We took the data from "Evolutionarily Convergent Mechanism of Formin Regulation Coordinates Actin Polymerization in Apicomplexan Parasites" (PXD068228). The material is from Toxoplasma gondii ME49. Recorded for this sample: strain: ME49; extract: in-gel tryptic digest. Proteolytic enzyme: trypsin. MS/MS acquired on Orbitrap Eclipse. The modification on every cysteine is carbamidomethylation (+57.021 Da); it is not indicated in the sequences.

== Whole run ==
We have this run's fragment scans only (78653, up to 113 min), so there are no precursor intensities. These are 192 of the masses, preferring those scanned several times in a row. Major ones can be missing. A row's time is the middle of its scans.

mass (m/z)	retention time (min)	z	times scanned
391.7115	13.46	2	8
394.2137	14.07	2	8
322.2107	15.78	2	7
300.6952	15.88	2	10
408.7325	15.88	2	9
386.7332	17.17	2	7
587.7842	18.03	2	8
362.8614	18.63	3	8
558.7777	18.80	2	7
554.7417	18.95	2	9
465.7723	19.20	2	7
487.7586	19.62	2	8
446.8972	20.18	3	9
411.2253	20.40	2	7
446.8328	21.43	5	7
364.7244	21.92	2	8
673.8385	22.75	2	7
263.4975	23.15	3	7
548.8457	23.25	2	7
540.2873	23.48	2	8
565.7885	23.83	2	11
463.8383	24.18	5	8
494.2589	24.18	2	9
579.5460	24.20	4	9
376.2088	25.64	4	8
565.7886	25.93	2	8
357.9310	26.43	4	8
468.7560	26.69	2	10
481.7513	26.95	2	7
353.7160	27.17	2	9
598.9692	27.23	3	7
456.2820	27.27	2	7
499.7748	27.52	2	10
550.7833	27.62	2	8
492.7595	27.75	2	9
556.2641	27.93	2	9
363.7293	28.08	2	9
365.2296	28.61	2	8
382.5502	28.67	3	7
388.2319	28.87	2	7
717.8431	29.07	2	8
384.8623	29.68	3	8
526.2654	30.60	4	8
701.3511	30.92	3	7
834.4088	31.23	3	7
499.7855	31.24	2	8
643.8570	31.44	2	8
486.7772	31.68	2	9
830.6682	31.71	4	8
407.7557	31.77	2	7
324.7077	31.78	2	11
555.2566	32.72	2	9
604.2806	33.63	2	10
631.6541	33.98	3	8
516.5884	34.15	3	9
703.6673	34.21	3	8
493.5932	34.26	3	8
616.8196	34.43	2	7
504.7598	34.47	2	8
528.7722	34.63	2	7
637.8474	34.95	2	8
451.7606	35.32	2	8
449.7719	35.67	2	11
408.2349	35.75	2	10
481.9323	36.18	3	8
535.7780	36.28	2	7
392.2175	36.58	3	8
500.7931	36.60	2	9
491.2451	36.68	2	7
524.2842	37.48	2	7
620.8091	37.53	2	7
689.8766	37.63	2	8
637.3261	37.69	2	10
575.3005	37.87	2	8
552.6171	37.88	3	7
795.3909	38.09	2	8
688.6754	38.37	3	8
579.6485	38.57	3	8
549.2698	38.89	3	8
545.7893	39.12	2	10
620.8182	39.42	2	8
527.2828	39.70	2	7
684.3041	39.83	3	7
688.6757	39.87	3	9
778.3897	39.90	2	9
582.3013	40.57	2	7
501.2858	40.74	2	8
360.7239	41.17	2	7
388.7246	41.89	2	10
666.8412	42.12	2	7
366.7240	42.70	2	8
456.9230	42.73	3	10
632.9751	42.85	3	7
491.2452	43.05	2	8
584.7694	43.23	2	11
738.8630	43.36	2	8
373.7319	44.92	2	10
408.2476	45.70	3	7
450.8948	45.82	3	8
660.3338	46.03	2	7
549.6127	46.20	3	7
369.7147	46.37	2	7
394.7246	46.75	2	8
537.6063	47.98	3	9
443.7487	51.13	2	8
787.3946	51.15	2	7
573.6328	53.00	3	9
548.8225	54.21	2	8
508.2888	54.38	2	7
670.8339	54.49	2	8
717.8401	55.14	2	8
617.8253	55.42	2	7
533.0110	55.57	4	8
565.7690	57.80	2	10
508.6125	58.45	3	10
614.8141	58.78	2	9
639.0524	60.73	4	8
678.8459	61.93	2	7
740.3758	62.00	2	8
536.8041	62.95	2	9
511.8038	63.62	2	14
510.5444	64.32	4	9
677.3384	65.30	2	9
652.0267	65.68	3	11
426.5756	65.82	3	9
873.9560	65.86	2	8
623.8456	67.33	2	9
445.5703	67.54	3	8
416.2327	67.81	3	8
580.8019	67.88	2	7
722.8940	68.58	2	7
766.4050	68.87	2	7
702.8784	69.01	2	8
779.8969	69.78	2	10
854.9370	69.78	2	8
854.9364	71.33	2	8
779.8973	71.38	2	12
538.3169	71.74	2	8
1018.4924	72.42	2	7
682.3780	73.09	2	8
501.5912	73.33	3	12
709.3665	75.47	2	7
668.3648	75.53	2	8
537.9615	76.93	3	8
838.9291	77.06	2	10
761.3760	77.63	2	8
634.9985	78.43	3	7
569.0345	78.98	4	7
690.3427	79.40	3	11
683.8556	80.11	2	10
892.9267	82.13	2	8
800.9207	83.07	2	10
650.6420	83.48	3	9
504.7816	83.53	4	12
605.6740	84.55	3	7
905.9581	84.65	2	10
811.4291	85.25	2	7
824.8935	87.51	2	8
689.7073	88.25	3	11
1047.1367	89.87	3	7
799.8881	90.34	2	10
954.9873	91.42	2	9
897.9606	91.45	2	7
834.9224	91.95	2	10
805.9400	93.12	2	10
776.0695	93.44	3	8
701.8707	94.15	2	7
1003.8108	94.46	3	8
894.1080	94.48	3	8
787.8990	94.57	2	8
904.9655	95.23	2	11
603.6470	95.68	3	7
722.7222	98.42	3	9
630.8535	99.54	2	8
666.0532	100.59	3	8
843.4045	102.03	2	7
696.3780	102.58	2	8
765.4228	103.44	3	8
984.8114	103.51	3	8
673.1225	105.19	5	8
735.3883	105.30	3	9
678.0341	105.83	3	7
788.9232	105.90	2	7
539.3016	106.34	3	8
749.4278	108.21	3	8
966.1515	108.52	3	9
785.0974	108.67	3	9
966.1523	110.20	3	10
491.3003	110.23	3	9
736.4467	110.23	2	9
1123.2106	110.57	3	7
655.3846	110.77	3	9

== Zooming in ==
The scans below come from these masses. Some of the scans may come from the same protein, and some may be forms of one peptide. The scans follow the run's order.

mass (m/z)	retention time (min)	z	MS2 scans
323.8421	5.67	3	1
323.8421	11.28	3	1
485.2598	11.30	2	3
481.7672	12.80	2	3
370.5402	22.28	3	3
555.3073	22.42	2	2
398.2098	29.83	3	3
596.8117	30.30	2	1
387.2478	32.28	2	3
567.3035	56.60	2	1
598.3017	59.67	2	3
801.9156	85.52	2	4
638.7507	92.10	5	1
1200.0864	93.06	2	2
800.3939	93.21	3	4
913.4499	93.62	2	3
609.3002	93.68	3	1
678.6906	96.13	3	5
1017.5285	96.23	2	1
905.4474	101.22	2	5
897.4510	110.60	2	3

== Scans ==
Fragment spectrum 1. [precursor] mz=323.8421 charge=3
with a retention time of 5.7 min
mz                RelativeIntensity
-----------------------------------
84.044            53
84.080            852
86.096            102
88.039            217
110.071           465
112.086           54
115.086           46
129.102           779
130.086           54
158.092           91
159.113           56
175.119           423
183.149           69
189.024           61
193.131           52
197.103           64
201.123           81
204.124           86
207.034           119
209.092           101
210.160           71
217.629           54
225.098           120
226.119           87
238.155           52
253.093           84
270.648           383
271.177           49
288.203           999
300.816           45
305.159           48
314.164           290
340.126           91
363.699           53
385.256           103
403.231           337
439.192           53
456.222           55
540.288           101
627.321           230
Best candidate: DKVSHDIR - firm, 98%
From: Prohibitin (TGME49_243950, A0A125YRG3)
Peak identities:
84.080	imm(K-NH3)
86.096	imm(L/I)
88.039	a1
110.071	imm(H)
112.086	imm(R-NH3)
158.092	y1-NH3
175.119	y1
197.103	int(SH-CO)
225.098	int(SH)
226.119	b2-H2O
253.093	int(HD)
270.648	y4++
271.177	y2-NH3
288.203	y2
305.159	y5-H2O++
314.164	y5++
340.126	int(SHD)
363.699	y6++
403.231	y3
439.192	int(VSHD)
540.288	y4
627.321	y5

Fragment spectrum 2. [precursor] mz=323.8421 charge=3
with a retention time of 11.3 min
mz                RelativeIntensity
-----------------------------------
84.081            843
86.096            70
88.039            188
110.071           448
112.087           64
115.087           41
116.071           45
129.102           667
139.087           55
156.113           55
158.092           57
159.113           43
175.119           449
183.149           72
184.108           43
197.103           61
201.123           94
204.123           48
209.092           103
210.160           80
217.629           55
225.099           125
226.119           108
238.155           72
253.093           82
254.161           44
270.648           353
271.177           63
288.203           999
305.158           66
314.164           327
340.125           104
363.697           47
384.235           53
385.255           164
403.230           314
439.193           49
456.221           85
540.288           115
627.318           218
The same precursor as scan 1, but 6 min later. The peaks in common include that scan's y1, y2, y3, y4, y4++, y5, y5++ and y6++.
Best candidate: DKVSHDIR - firm, 98%
From: Prohibitin (TGME49_243950, A0A125YRG3)
Peak identities:
84.081	imm(K-NH3)
86.096	imm(L/I)
88.039	a1
110.071	imm(H)
112.087	imm(R-NH3)
158.092	y1-NH3
175.119	y1
197.103	int(SH-CO)
225.099	int(SH)
226.119	b2-H2O
253.093	int(HD)
270.648	y4++
271.177	y2-NH3
288.203	y2
305.158	y5-H2O++
314.164	y5++
340.125	int(SHD)
363.697	y6++
403.230	y3
439.193	int(VSHD)
540.288	y4
627.318	y5

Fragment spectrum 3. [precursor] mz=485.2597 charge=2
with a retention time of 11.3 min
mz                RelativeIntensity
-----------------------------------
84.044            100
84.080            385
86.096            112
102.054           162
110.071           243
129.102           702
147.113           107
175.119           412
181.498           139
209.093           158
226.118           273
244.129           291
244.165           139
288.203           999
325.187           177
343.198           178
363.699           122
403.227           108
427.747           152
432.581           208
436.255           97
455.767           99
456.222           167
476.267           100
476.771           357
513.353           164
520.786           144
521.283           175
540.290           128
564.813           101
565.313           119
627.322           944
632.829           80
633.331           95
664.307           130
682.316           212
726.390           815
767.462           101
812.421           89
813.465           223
The same neutral mass as scan 1, in a different charge state, but 6 min later. The peaks in common include scan 1's y1, y2, y3, y4, y5 and y6++.
Best candidate: DKVSHDIR - firm, 99%
From: Prohibitin (TGME49_243950, A0A125YRG3)
Peak identities:
84.080	imm(K-NH3)
86.096	imm(L/I)
110.071	imm(H)
175.119	y1
226.118	b2-H2O
244.129	b2
288.203	y2
325.187	b3-H2O
343.198	b3
363.699	y6++
403.227	y3
427.747	y7++
540.290	y4
627.322	y5
664.307	b6-H2O
682.316	b6
726.390	y6

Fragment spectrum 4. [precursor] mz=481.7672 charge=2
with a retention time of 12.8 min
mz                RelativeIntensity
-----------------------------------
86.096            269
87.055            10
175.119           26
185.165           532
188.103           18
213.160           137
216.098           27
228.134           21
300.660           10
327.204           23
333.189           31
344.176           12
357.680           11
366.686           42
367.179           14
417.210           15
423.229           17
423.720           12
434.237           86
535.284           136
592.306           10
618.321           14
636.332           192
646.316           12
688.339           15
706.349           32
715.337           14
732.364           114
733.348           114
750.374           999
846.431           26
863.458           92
Best candidate: VINTTTGTR - firm, 99%
From: Prohibitin (TGME49_243950, A0A125YRG3)
Peak identities:
86.096	imm(L/I)
87.055	imm(N)
175.119	y1
185.165	a2
188.103	int(NT-CO)
213.160	b2
216.098	int(NT)
228.134	int(IN)
327.204	b3
333.189	y3
366.686	y7-H2O++
367.179	y7-NH3++
417.210	y4-NH3
423.229	y8-H2O++
423.720	y8-NH3++
434.237	y4
535.284	y5
618.321	y6-H2O
636.332	y6
732.364	y7-H2O
733.348	y7-NH3
750.374	y7
846.431	y8-NH3
863.458	y8

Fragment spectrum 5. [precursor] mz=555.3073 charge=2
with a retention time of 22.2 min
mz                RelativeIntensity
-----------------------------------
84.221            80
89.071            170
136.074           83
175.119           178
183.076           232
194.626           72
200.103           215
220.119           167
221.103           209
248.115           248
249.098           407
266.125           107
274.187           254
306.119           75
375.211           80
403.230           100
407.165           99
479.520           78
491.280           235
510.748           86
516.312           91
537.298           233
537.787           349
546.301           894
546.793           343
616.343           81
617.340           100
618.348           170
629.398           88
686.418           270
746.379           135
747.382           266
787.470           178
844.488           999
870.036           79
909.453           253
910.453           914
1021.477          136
Best candidate: QHGTGLIEVR - firm, 99%
From: Prohibitin (TGME49_243950, A0A125YRG3)
Peak identities:
175.119	y1
248.115	b2-H2O
249.098	b2-NH3
266.125	b2
274.187	y2
306.119	b3-NH3
403.230	y3
407.165	b4-NH3
491.280	y9++
516.312	y4
546.301	p-H2O++
546.793	p-NH3++
629.398	y5
686.418	y6
787.470	y7
844.488	y8

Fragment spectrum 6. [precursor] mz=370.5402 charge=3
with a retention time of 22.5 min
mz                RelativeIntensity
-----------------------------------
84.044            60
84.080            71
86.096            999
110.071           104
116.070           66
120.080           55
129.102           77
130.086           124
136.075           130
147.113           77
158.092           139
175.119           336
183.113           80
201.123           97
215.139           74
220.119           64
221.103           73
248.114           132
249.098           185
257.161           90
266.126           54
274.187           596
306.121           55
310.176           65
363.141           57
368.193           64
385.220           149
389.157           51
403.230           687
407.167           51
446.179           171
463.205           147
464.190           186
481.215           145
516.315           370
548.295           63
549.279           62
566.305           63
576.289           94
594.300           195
Same neutral mass as scan 5, at another charge and at about the same time. The peaks in common include that scan's b2, y1, y2, y3 and y4.
Best candidate: QHGTGLIEVR - firm, 99%
From: Prohibitin (TGME49_243950, A0A125YRG3)
Peak identities:
84.044	imm(E-H2O)
86.096	imm(L/I)
110.071	imm(H)
158.092	y1-NH3
175.119	y1
248.114	b2-H2O
249.098	b2-NH3
257.161	y2-NH3
266.126	b2
274.187	y2
306.121	b3-NH3
385.220	y3-H2O
403.230	y3
407.167	b4-NH3
463.205	b5-H2O
464.190	b5-NH3
481.215	b5
516.315	y4
566.305	a6
576.289	b6-H2O
594.300	b6

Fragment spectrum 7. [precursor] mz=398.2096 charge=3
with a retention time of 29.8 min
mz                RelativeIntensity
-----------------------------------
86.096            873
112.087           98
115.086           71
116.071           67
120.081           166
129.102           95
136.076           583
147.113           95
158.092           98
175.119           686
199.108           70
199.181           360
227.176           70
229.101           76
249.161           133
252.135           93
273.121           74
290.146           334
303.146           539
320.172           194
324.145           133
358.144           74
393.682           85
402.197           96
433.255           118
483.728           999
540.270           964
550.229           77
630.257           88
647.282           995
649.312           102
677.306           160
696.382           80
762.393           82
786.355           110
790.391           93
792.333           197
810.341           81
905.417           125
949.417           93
Best candidate: LLYRPMEDR - firm, 99%
From: Prohibitin (TGME49_243950, A0A125YRG3)
Peak identities:
86.096	imm(L/I)
112.087	imm(R-NH3)
136.076	imm(Y)
158.092	y1-NH3
175.119	y1
199.181	a2
227.176	b2
229.101	int(PM)
273.121	y2-NH3
290.146	y2
320.172	int(YR)
324.145	y5++
358.144	int(PME)
393.682	y6-NH3++
402.197	y6++
433.255	int(LYR)
483.728	y7++
540.270	y8++
550.229	y4
630.257	y5-NH3
647.282	y5
786.355	y6-NH3
949.417	y7-NH3

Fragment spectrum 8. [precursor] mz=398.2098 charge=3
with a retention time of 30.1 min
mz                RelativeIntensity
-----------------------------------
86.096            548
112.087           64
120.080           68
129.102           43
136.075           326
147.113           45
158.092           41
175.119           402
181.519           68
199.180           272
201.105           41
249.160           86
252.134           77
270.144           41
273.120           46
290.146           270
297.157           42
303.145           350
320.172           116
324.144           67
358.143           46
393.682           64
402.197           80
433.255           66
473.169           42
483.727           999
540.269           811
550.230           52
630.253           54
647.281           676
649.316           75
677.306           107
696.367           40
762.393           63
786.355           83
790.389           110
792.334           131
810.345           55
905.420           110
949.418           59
The same precursor as scan 7 and at about the same time. Shared peaks include that scan's y1, y2, y4, y5, y5++, y6++, y7++ and y8++.
Best candidate: LLYRPMEDR - firm, 99%
From: Prohibitin (TGME49_243950, A0A125YRG3)
Peak identities:
86.096	imm(L/I)
112.087	imm(R-NH3)
136.075	imm(Y)
158.092	y1-NH3
175.119	y1
199.180	a2
273.120	y2-NH3
290.146	y2
320.172	int(YR)
324.144	y5++
358.143	int(PME)
393.682	y6-NH3++
402.197	y6++
433.255	int(LYR)
473.169	int(PMED)
483.727	y7++
540.269	y8++
550.230	y4
630.253	y5-NH3
647.281	y5
786.355	y6-NH3
949.418	y7-NH3

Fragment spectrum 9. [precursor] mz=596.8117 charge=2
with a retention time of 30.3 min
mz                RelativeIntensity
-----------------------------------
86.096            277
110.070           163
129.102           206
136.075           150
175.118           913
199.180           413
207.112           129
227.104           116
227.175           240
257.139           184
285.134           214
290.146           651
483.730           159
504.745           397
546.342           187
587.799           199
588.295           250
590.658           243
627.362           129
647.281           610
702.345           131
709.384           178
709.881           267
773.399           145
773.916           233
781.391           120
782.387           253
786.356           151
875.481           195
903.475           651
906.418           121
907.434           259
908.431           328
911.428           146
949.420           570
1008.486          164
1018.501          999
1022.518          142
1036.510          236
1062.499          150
The same neutral mass as scan 8, in a different charge state and at about the same time. Recurring here: that scan's y1, y2, y5 and y7++.
Best candidate: LLYRPMEDR - firm, 98%
From: Prohibitin (TGME49_243950, A0A125YRG3)
Peak identities:
86.096	imm(L/I)
136.075	imm(Y)
175.118	y1
199.180	a2
227.175	b2
290.146	y2
483.730	y7++
546.342	b4
587.799	p-H2O++
588.295	p-NH3++
647.281	y5
786.356	y6-NH3
875.481	a7
903.475	b7
949.420	y7-NH3
1018.501	b8
1062.499	y8-NH3

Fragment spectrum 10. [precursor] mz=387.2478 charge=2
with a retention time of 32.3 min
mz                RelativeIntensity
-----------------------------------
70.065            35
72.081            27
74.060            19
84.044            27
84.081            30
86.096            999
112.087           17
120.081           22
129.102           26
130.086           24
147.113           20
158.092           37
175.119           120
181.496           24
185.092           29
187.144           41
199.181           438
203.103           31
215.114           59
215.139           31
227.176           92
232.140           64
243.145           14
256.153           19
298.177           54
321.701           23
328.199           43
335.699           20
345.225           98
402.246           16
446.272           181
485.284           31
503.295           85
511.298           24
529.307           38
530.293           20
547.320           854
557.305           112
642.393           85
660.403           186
Best candidate: LLTTIGR - firm, 99%
From: Prohibitin (TGME49_243950, A0A125YRG3)
Peak identities:
74.060	imm(T)
86.096	imm(L/I)
112.087	imm(R-NH3)
158.092	y1-NH3
175.119	y1
185.092	int(TT-H2O)
187.144	int(LT-CO)
199.181	a2
203.103	int(TT)
215.114	y2-NH3
215.139	int(LT)
227.176	b2
232.140	y2
321.701	y6-H2O++
328.199	y3-NH3
345.225	y3
446.272	y4
529.307	y5-H2O
530.293	y5-NH3
547.320	y5
642.393	y6-H2O
660.403	y6

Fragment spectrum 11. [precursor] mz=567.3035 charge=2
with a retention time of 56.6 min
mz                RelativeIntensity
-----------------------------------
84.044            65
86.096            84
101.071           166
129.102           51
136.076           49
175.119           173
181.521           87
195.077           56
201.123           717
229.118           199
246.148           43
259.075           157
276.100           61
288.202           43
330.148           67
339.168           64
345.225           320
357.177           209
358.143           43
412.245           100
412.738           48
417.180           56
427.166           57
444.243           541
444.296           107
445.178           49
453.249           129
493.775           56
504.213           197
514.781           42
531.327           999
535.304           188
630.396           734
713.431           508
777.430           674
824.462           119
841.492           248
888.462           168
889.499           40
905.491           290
Best candidate: DLQM(ox)VSVGLR - firm, 99%
From: Prohibitin (TGME49_243950, A0A125YRG3)
Peak identities:
84.044	imm(Q-NH3)
86.096	imm(L/I)
101.071	imm(Q)
175.119	y1
201.123	a2
229.118	b2
276.100	int(QM(ox))
288.202	y2
339.168	b3-H2O
345.225	y3
357.177	b3
444.243	y8-H2O++
444.296	y4
453.249	y8++
504.213	b4
531.327	y5
535.304	p-CH4SO++
630.396	y6
713.431	y7-CH4SO
777.430	y7
841.492	y8-CH4SO
888.462	y8-NH3
905.491	y8

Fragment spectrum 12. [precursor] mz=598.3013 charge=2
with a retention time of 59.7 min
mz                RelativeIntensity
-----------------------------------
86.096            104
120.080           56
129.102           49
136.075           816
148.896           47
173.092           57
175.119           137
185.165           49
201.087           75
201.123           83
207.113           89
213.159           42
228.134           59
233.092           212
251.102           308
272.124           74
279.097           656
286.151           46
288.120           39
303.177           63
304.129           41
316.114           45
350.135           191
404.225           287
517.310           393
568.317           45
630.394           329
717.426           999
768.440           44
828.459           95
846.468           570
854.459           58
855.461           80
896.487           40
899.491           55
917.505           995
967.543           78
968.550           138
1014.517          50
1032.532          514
Best candidate: YDAESLLTQR - firm, 99%
From: Prohibitin (TGME49_243950, A0A125YRG3)
Peak identities:
86.096	imm(L/I)
136.075	imm(Y)
173.092	int(AE-CO)
175.119	y1
201.087	int(AE)
201.123	int(SL)
251.102	a2
279.097	b2
286.151	y2-NH3
288.120	int(AES)
303.177	y2
316.114	int(DAE)
350.135	b3
404.225	y3
517.310	y4
630.394	y5
717.426	y6
828.459	y7-H2O
846.468	y7
899.491	y8-H2O
917.505	y8
1014.517	y9-H2O
1032.532	y9

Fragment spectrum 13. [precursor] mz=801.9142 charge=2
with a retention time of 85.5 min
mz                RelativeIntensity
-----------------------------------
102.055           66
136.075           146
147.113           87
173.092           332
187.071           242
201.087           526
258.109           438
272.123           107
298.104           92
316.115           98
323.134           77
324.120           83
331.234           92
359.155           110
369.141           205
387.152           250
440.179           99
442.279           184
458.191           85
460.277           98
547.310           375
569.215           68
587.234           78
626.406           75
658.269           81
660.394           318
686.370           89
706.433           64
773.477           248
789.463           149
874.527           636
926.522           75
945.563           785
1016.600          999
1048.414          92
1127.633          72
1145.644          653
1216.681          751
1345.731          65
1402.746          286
Best candidate: AEGEAEAATLISEAIK - firm, 99%
From: Prohibitin (TGME49_243950, A0A125YRG3)
Peak identities:
102.055	imm(E)
147.113	y1
173.092	a2
187.071	int(EG)
201.087	b2
258.109	b3
272.123	int(AEA)
298.104	int(EGE-H2O)
316.115	int(EGE)
331.234	y3
359.155	a4
369.141	b4-H2O
387.152	b4
440.179	b5-H2O
458.191	b5
460.277	y4
547.310	y5
587.234	b6
658.269	b7
660.394	y6
773.477	y7
874.527	y8
945.563	y9
1016.600	y10
1127.633	y11-H2O
1145.644	y11
1216.681	y12
1345.731	y13
1402.746	y14

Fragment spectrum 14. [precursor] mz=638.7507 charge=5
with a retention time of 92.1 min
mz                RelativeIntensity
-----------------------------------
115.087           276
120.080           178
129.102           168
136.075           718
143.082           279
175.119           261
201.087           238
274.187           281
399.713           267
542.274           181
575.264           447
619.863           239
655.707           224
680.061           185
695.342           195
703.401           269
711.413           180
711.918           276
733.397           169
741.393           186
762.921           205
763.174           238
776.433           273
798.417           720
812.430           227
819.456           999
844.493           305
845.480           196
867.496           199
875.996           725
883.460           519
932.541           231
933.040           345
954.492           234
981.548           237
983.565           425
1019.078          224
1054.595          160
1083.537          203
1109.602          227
Relative to scan 5, the neutral mass is about 2080.12 Da heavier. Shared peaks include scan 5's y1, y2 and y8.
Best candidate: AAVVRAEGEAEAATLISEAIKQHGTGLIEVR - good, 90%
From: Prohibitin (TGME49_243950, A0A125YRG3)
Peak identities:
115.087	a2
143.082	b2
175.119	y1
201.087	int(AE)
274.187	y2
542.274	b11++
655.707	y18+++
711.413	y13++
711.918	y13++ isotope
819.456	y15++
844.493	y8
875.996	y16++
883.460	b9
932.541	y17++
933.040	y17++ isotope
954.492	b10
981.548	y9
1083.537	b11
1109.602	y10

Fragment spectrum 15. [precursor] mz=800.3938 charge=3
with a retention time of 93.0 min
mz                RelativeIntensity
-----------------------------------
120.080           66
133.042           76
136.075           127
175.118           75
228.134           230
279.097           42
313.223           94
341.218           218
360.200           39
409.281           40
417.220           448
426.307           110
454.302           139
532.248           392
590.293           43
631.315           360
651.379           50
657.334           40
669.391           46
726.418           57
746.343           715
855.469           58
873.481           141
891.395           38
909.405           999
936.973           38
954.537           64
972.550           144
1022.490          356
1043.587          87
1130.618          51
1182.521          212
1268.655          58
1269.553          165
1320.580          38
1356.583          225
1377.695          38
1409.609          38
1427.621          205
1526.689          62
Best candidate: AGVLLGSAGFVASSCLYDVDGGQR - firm, 99%
From: Prohibitin (TGME49_243950, A0A125YRG3)
Peak identities:
120.080	imm(F)
133.042	imm(C(cam))
136.075	imm(Y)
175.118	y1
228.134	b3
279.097	int(YD)
313.223	a4
341.218	b4
360.200	y3
417.220	y4
426.307	a5
454.302	b5
532.248	y5
631.315	y6
651.379	b8-H2O
669.391	b8
726.418	b9
746.343	y7
855.469	b10-H2O
873.481	b10
891.395	y8-H2O
909.405	y8
954.537	b11-H2O
972.550	b11
1022.490	y9
1043.587	b12
1130.618	b13
1182.521	y10
1269.553	y11
1356.583	y12
1409.609	y13-H2O
1427.621	y13
1526.689	y14

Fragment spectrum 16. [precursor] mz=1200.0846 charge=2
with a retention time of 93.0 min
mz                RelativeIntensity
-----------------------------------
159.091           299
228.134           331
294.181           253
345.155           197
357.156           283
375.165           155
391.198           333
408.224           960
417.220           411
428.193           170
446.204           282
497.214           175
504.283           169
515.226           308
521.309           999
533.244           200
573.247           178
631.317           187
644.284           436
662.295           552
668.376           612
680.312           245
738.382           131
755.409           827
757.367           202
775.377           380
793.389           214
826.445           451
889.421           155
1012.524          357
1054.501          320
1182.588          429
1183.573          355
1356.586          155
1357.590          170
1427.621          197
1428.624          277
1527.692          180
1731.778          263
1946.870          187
Same neutral mass as scan 15, in a different charge state and at about the same time. Shared peaks include that scan's b3, y4, y6, y12 and y13.
Best candidate: AGVLLGSAGFVASSCLYDVDGGQR - tentative, 60%
From: Prohibitin (TGME49_243950, A0A125YRG3), if the peptide is right
Peak identities:
228.134	b3
417.220	y4
515.226	y5-NH3
631.317	y6
1356.586	y12
1357.590	y12 isotope
1427.621	y13
1428.624	y13 isotope

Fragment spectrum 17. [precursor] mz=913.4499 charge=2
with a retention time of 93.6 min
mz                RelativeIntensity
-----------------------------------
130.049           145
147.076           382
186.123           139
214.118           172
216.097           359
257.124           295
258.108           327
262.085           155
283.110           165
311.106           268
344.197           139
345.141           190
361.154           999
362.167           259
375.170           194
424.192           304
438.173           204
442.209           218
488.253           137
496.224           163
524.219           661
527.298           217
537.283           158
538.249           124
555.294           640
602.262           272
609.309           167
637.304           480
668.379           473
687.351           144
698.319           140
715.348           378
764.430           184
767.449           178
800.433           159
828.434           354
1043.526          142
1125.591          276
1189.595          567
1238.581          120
Best candidate: NVM(ox)YLPSGVNM(ox)LLSQQ - good, 90%
From: Prohibitin (TGME49_243950, A0A125YRG3)
Peak identities:
130.049	y1-NH3
147.076	y1
186.123	a2
214.118	b2
257.124	y2-H2O
258.108	y2-NH3
345.141	y3-NH3
361.154	b3
362.167	y3
375.170	int(NM(ox)L)
424.192	int(M(ox)YL)
488.253	int(NM(ox)LL)
496.224	a4
524.219	b4
602.262	int(PSGVNM(ox))
609.309	a5
637.304	b5
1125.591	y11-CH4SO
1189.595	y11

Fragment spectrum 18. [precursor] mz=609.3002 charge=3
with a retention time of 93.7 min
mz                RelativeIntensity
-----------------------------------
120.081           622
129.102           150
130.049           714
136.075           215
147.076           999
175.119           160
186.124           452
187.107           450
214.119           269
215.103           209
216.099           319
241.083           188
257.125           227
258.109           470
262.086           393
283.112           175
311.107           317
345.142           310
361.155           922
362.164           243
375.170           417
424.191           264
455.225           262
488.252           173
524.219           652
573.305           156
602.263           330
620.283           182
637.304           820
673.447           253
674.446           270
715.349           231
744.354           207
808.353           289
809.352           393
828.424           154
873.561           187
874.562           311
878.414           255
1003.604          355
Same neutral mass as scan 17, in a different charge state and at about the same time. Recurring here: that scan's b2, b3, b4, b5, y1 and y3.
Best candidate: NVM(ox)YLPSGVNM(ox)LLSQQ - good, 90%
From: Prohibitin (TGME49_243950, A0A125YRG3)
Peak identities:
130.049	y1-NH3
136.075	imm(Y)
147.076	y1
186.124	a2
214.119	b2
216.099	int(SQ)
257.125	y2-H2O
258.109	y2-NH3
262.086	int(NM(ox))
283.112	int(M(ox)Y-CO)
311.107	int(M(ox)Y)
345.142	y3-NH3
361.155	b3
362.164	y3
375.170	int(NM(ox)L)
424.191	int(M(ox)YL)
455.225	int(PSGVN)
488.252	int(NM(ox)LL)
524.219	b4
573.305	b5-CH4SO
602.263	int(PSGVNM(ox))
620.283	b5-NH3
637.304	b5
878.414	b8

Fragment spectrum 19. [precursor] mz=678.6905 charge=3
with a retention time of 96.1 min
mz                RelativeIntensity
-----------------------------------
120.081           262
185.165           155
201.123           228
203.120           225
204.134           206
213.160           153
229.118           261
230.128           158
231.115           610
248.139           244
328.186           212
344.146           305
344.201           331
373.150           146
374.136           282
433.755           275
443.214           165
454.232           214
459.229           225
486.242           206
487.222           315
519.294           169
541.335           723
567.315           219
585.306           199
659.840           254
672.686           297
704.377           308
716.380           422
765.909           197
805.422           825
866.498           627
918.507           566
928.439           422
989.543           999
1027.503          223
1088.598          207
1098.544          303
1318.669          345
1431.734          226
Best candidate: QFDLVLDDVAITHLSYGK - firm, 99%
From: Prohibitin (TGME49_243950, A0A125YRG3)
Peak identities:
120.081	imm(F)
185.165	int(LV-CO)
201.123	int(LS)
204.134	y2
213.160	int(LV)
229.118	int(DL)
248.139	a2
328.186	int(DLV)
344.146	int(LDD)
373.150	b3-H2O
374.136	b3-NH3
443.214	int(VLDD)
454.232	y4
486.242	b4-H2O
487.222	b4-NH3
567.315	y5
585.306	b5-H2O
659.840	y12++
672.686	p-H2O+++
704.377	y6
716.380	y13++
765.909	y14++
805.422	y7
918.507	y8
928.439	b8-H2O
989.543	y9
1027.503	b9-H2O
1088.598	y10
1098.544	b10-H2O
1318.669	y12
1431.734	y13

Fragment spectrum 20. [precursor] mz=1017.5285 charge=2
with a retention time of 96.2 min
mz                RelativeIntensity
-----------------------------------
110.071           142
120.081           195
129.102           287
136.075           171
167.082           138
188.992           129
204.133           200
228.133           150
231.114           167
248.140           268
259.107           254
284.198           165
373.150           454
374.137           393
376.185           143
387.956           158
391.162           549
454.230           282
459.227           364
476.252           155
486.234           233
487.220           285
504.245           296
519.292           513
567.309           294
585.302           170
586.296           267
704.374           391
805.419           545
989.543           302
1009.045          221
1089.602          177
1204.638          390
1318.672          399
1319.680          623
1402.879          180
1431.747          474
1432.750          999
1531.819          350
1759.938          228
The same neutral mass as scan 19, at another charge and at about the same time. Shared peaks include that scan's y2, y4, y5, y6, y7, y9, y12 and y13.
Best candidate: QFDLVLDDVAITHLSYGK - firm, 99%
From: Prohibitin (TGME49_243950, A0A125YRG3)
Peak identities:
110.071	imm(H)
120.081	imm(F)
129.102	y1-H2O
136.075	imm(Y)
204.133	y2
248.140	a2
259.107	b2-NH3
284.198	int(VAI)
373.150	b3-H2O
374.137	b3-NH3
376.185	int(FDL)
391.162	b3
454.230	y4
476.252	a4
486.234	b4-H2O
487.220	b4-NH3
504.245	b4
567.309	y5
585.302	b5-H2O
586.296	b5-NH3
704.374	y6
805.419	y7
989.543	y9
1318.672	y12
1319.680	y12 isotope
1431.747	y13

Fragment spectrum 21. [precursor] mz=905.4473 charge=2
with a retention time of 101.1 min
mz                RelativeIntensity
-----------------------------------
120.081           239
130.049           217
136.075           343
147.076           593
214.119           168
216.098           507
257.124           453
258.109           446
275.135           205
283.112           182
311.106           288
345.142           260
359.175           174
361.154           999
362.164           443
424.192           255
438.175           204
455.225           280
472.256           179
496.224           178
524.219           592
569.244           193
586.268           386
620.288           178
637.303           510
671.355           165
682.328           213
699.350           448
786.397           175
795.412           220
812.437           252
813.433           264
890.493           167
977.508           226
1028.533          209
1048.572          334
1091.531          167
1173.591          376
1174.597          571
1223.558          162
Compared with scan 18, this peptide measures about 16.00 Da lighter. The peaks in common include scan 18's b2, b3, b4, b5, y1 and y3.
Best candidate: NVM(ox)YLPSGVNMLLSQQ - firm, 99%
From: Prohibitin (TGME49_243950, A0A125YRG3)
Peak identities:
130.049	y1-NH3
136.075	imm(Y)
147.076	y1
214.119	b2
216.098	int(SQ)
257.124	y2-H2O
258.109	y2-NH3
275.135	y2
283.112	int(M(ox)Y-CO)
311.106	int(M(ox)Y)
345.142	y3-NH3
359.175	int(NML)
361.154	b3
362.164	y3
424.192	int(M(ox)YL)
455.225	int(PSGVN)
472.256	int(NMLL)
496.224	a4
524.219	b4
586.268	int(PSGVNM)
637.303	b5
1091.531	b10
1173.591	y11

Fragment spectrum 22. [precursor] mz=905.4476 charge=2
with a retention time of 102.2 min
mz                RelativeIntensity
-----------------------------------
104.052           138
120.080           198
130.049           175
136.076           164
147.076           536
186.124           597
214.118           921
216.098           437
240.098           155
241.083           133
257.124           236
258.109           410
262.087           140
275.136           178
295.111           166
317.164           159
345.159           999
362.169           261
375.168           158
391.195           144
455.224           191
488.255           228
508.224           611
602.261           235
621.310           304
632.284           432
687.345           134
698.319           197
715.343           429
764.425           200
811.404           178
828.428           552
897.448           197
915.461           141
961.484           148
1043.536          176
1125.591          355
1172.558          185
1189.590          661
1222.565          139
The same precursor as scan 21. A modification may sit on another residue here, which would move the fragments between the two sites. The peaks in common include scan 21's b2, y1, y2 and y3.
Best candidate: NVMYLPSGVNM(ox)LLSQQ - firm, 99%
From: Prohibitin (TGME49_243950, A0A125YRG3)
Peak identities:
104.052	imm(M)
130.049	y1-NH3
136.076	imm(Y)
147.076	y1
186.124	a2
214.118	b2
216.098	int(SQ)
257.124	y2-H2O
258.109	y2-NH3
262.087	int(NM(ox))
275.136	y2
295.111	int(MY)
317.164	a3
345.159	b3
362.169	y3
375.168	int(NM(ox)L)
455.224	int(PSGVN)
488.255	int(NM(ox)LL)
508.224	b4
602.261	int(PSGVNM(ox))
621.310	b5
961.484	b9
1125.591	y11-CH4SO
1172.558	y11-NH3
1189.590	y11
1222.565	b11

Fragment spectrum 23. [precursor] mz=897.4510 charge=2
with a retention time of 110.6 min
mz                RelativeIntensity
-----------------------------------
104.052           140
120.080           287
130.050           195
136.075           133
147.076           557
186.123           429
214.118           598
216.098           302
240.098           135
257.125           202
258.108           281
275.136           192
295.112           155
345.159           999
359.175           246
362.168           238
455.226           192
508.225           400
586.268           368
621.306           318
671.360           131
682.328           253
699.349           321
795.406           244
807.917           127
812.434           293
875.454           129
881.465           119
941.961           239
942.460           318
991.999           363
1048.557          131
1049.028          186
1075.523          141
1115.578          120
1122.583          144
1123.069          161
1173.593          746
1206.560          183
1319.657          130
Compared with scan 21, this peptide measures about 15.99 Da lighter. The peaks in common include that scan's b2, y1, y2, y3 and y11. Shifted by that mass: that scan's b3 to 345.159, b4 to 508.225, b5 to 621.306, b10 to 1075.523.
Best candidate: NVMYLPSGVNMLLSQQ - firm, 99%
From: Prohibitin (TGME49_243950, A0A125YRG3)
Peak identities:
104.052	imm(M)
130.050	y1-NH3
136.075	imm(Y)
147.076	y1
186.123	a2
214.118	b2
216.098	int(SQ)
257.125	y2-H2O
258.108	y2-NH3
275.136	y2
295.112	int(MY)
345.159	b3
359.175	int(NML)
362.168	y3
455.226	int(PSGVN)
508.225	b4
586.268	int(PSGVNM)
621.306	b5
1075.523	b10
1173.593	y11
1206.560	b11
1319.657	b12

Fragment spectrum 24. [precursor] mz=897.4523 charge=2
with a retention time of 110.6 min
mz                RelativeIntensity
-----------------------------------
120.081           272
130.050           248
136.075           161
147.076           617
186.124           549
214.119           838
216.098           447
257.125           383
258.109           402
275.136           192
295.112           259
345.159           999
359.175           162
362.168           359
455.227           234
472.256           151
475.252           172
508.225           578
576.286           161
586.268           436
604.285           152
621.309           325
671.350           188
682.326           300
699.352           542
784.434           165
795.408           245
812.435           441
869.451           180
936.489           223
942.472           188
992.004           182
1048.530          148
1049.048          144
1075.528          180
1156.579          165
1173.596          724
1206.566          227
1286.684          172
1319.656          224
Same precursor as scan 23 and at about the same time. Shared peaks include scan 23's b5, b10, b11, b12, y1, y2, y3 and y11.
Best candidate: NVMYLPSGVNMLLSQQ - firm, 99%
From: Prohibitin (TGME49_243950, A0A125YRG3)
Peak identities:
130.050	y1-NH3
136.075	imm(Y)
147.076	y1
186.124	a2
214.119	b2
216.098	int(SQ)
257.125	y2-H2O
258.109	y2-NH3
275.136	y2
295.112	int(MY)
345.159	b3
359.175	int(NML)
362.168	y3
455.227	int(PSGVN)
475.252	y4
508.225	b4
586.268	int(PSGVNM)
604.285	b5-NH3
621.309	b5
1075.528	b10
1156.579	y11-NH3
1173.596	y11
1206.566	b11
1286.684	y12
1319.656	b12

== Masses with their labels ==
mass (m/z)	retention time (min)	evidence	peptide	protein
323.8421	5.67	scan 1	DKVSHDIR	Prohibitin (A0A125YRG3)
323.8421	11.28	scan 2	DKVSHDIR	Prohibitin (A0A125YRG3)
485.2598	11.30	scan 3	DKVSHDIR	Prohibitin (A0A125YRG3)
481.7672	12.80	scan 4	VINTTTGTR	Prohibitin (A0A125YRG3)
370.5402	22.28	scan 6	QHGTGLIEVR	Prohibitin (A0A125YRG3)
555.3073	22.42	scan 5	QHGTGLIEVR	Prohibitin (A0A125YRG3)
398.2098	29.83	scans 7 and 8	LLYRPMEDR	Prohibitin (A0A125YRG3)
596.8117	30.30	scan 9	LLYRPMEDR	Prohibitin (A0A125YRG3)
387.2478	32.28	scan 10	LLTTIGR	Prohibitin (A0A125YRG3)
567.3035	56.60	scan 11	DLQM(ox)VSVGLR	Prohibitin (A0A125YRG3)
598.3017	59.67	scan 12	YDAESLLTQR	Prohibitin (A0A125YRG3)
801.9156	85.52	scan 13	AEGEAEAATLISEAIK	Prohibitin (A0A125YRG3)
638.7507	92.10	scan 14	AAVVRAEGEAEAATLISEAIKQHGTGLIEVR	Prohibitin (A0A125YRG3)
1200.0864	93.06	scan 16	AGVLLGSAGFVASSCLYDVDGGQR (uncertain)	Prohibitin (A0A125YRG3), if the peptide is right
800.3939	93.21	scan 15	AGVLLGSAGFVASSCLYDVDGGQR	Prohibitin (A0A125YRG3)
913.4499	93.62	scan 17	NVM(ox)YLPSGVNM(ox)LLSQQ	Prohibitin (A0A125YRG3)
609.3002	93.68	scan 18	NVM(ox)YLPSGVNM(ox)LLSQQ	Prohibitin (A0A125YRG3)
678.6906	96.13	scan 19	QFDLVLDDVAITHLSYGK	Prohibitin (A0A125YRG3)
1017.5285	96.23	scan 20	QFDLVLDDVAITHLSYGK	Prohibitin (A0A125YRG3)
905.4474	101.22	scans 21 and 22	NVMYLPSGVNM(ox)LLSQQ	Prohibitin (A0A125YRG3)
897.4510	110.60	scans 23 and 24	NVMYLPSGVNMLLSQQ	Prohibitin (A0A125YRG3)

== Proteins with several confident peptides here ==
- Scans 1, 2, 3, 4, 5, 6, 7, 8, 9, 10, 11, 12, 13, 14, 15, 17, 18, 19, 20, 21, 22, 23 and 24: 12 peptides of Prohibitin (TGME49_243950, A0A125YRG3). These scans cover residues 5-35, 75-102, 134-151, 160-177, 209-239 and 256-271 of its 271 residues. Scan 16 may belong here too.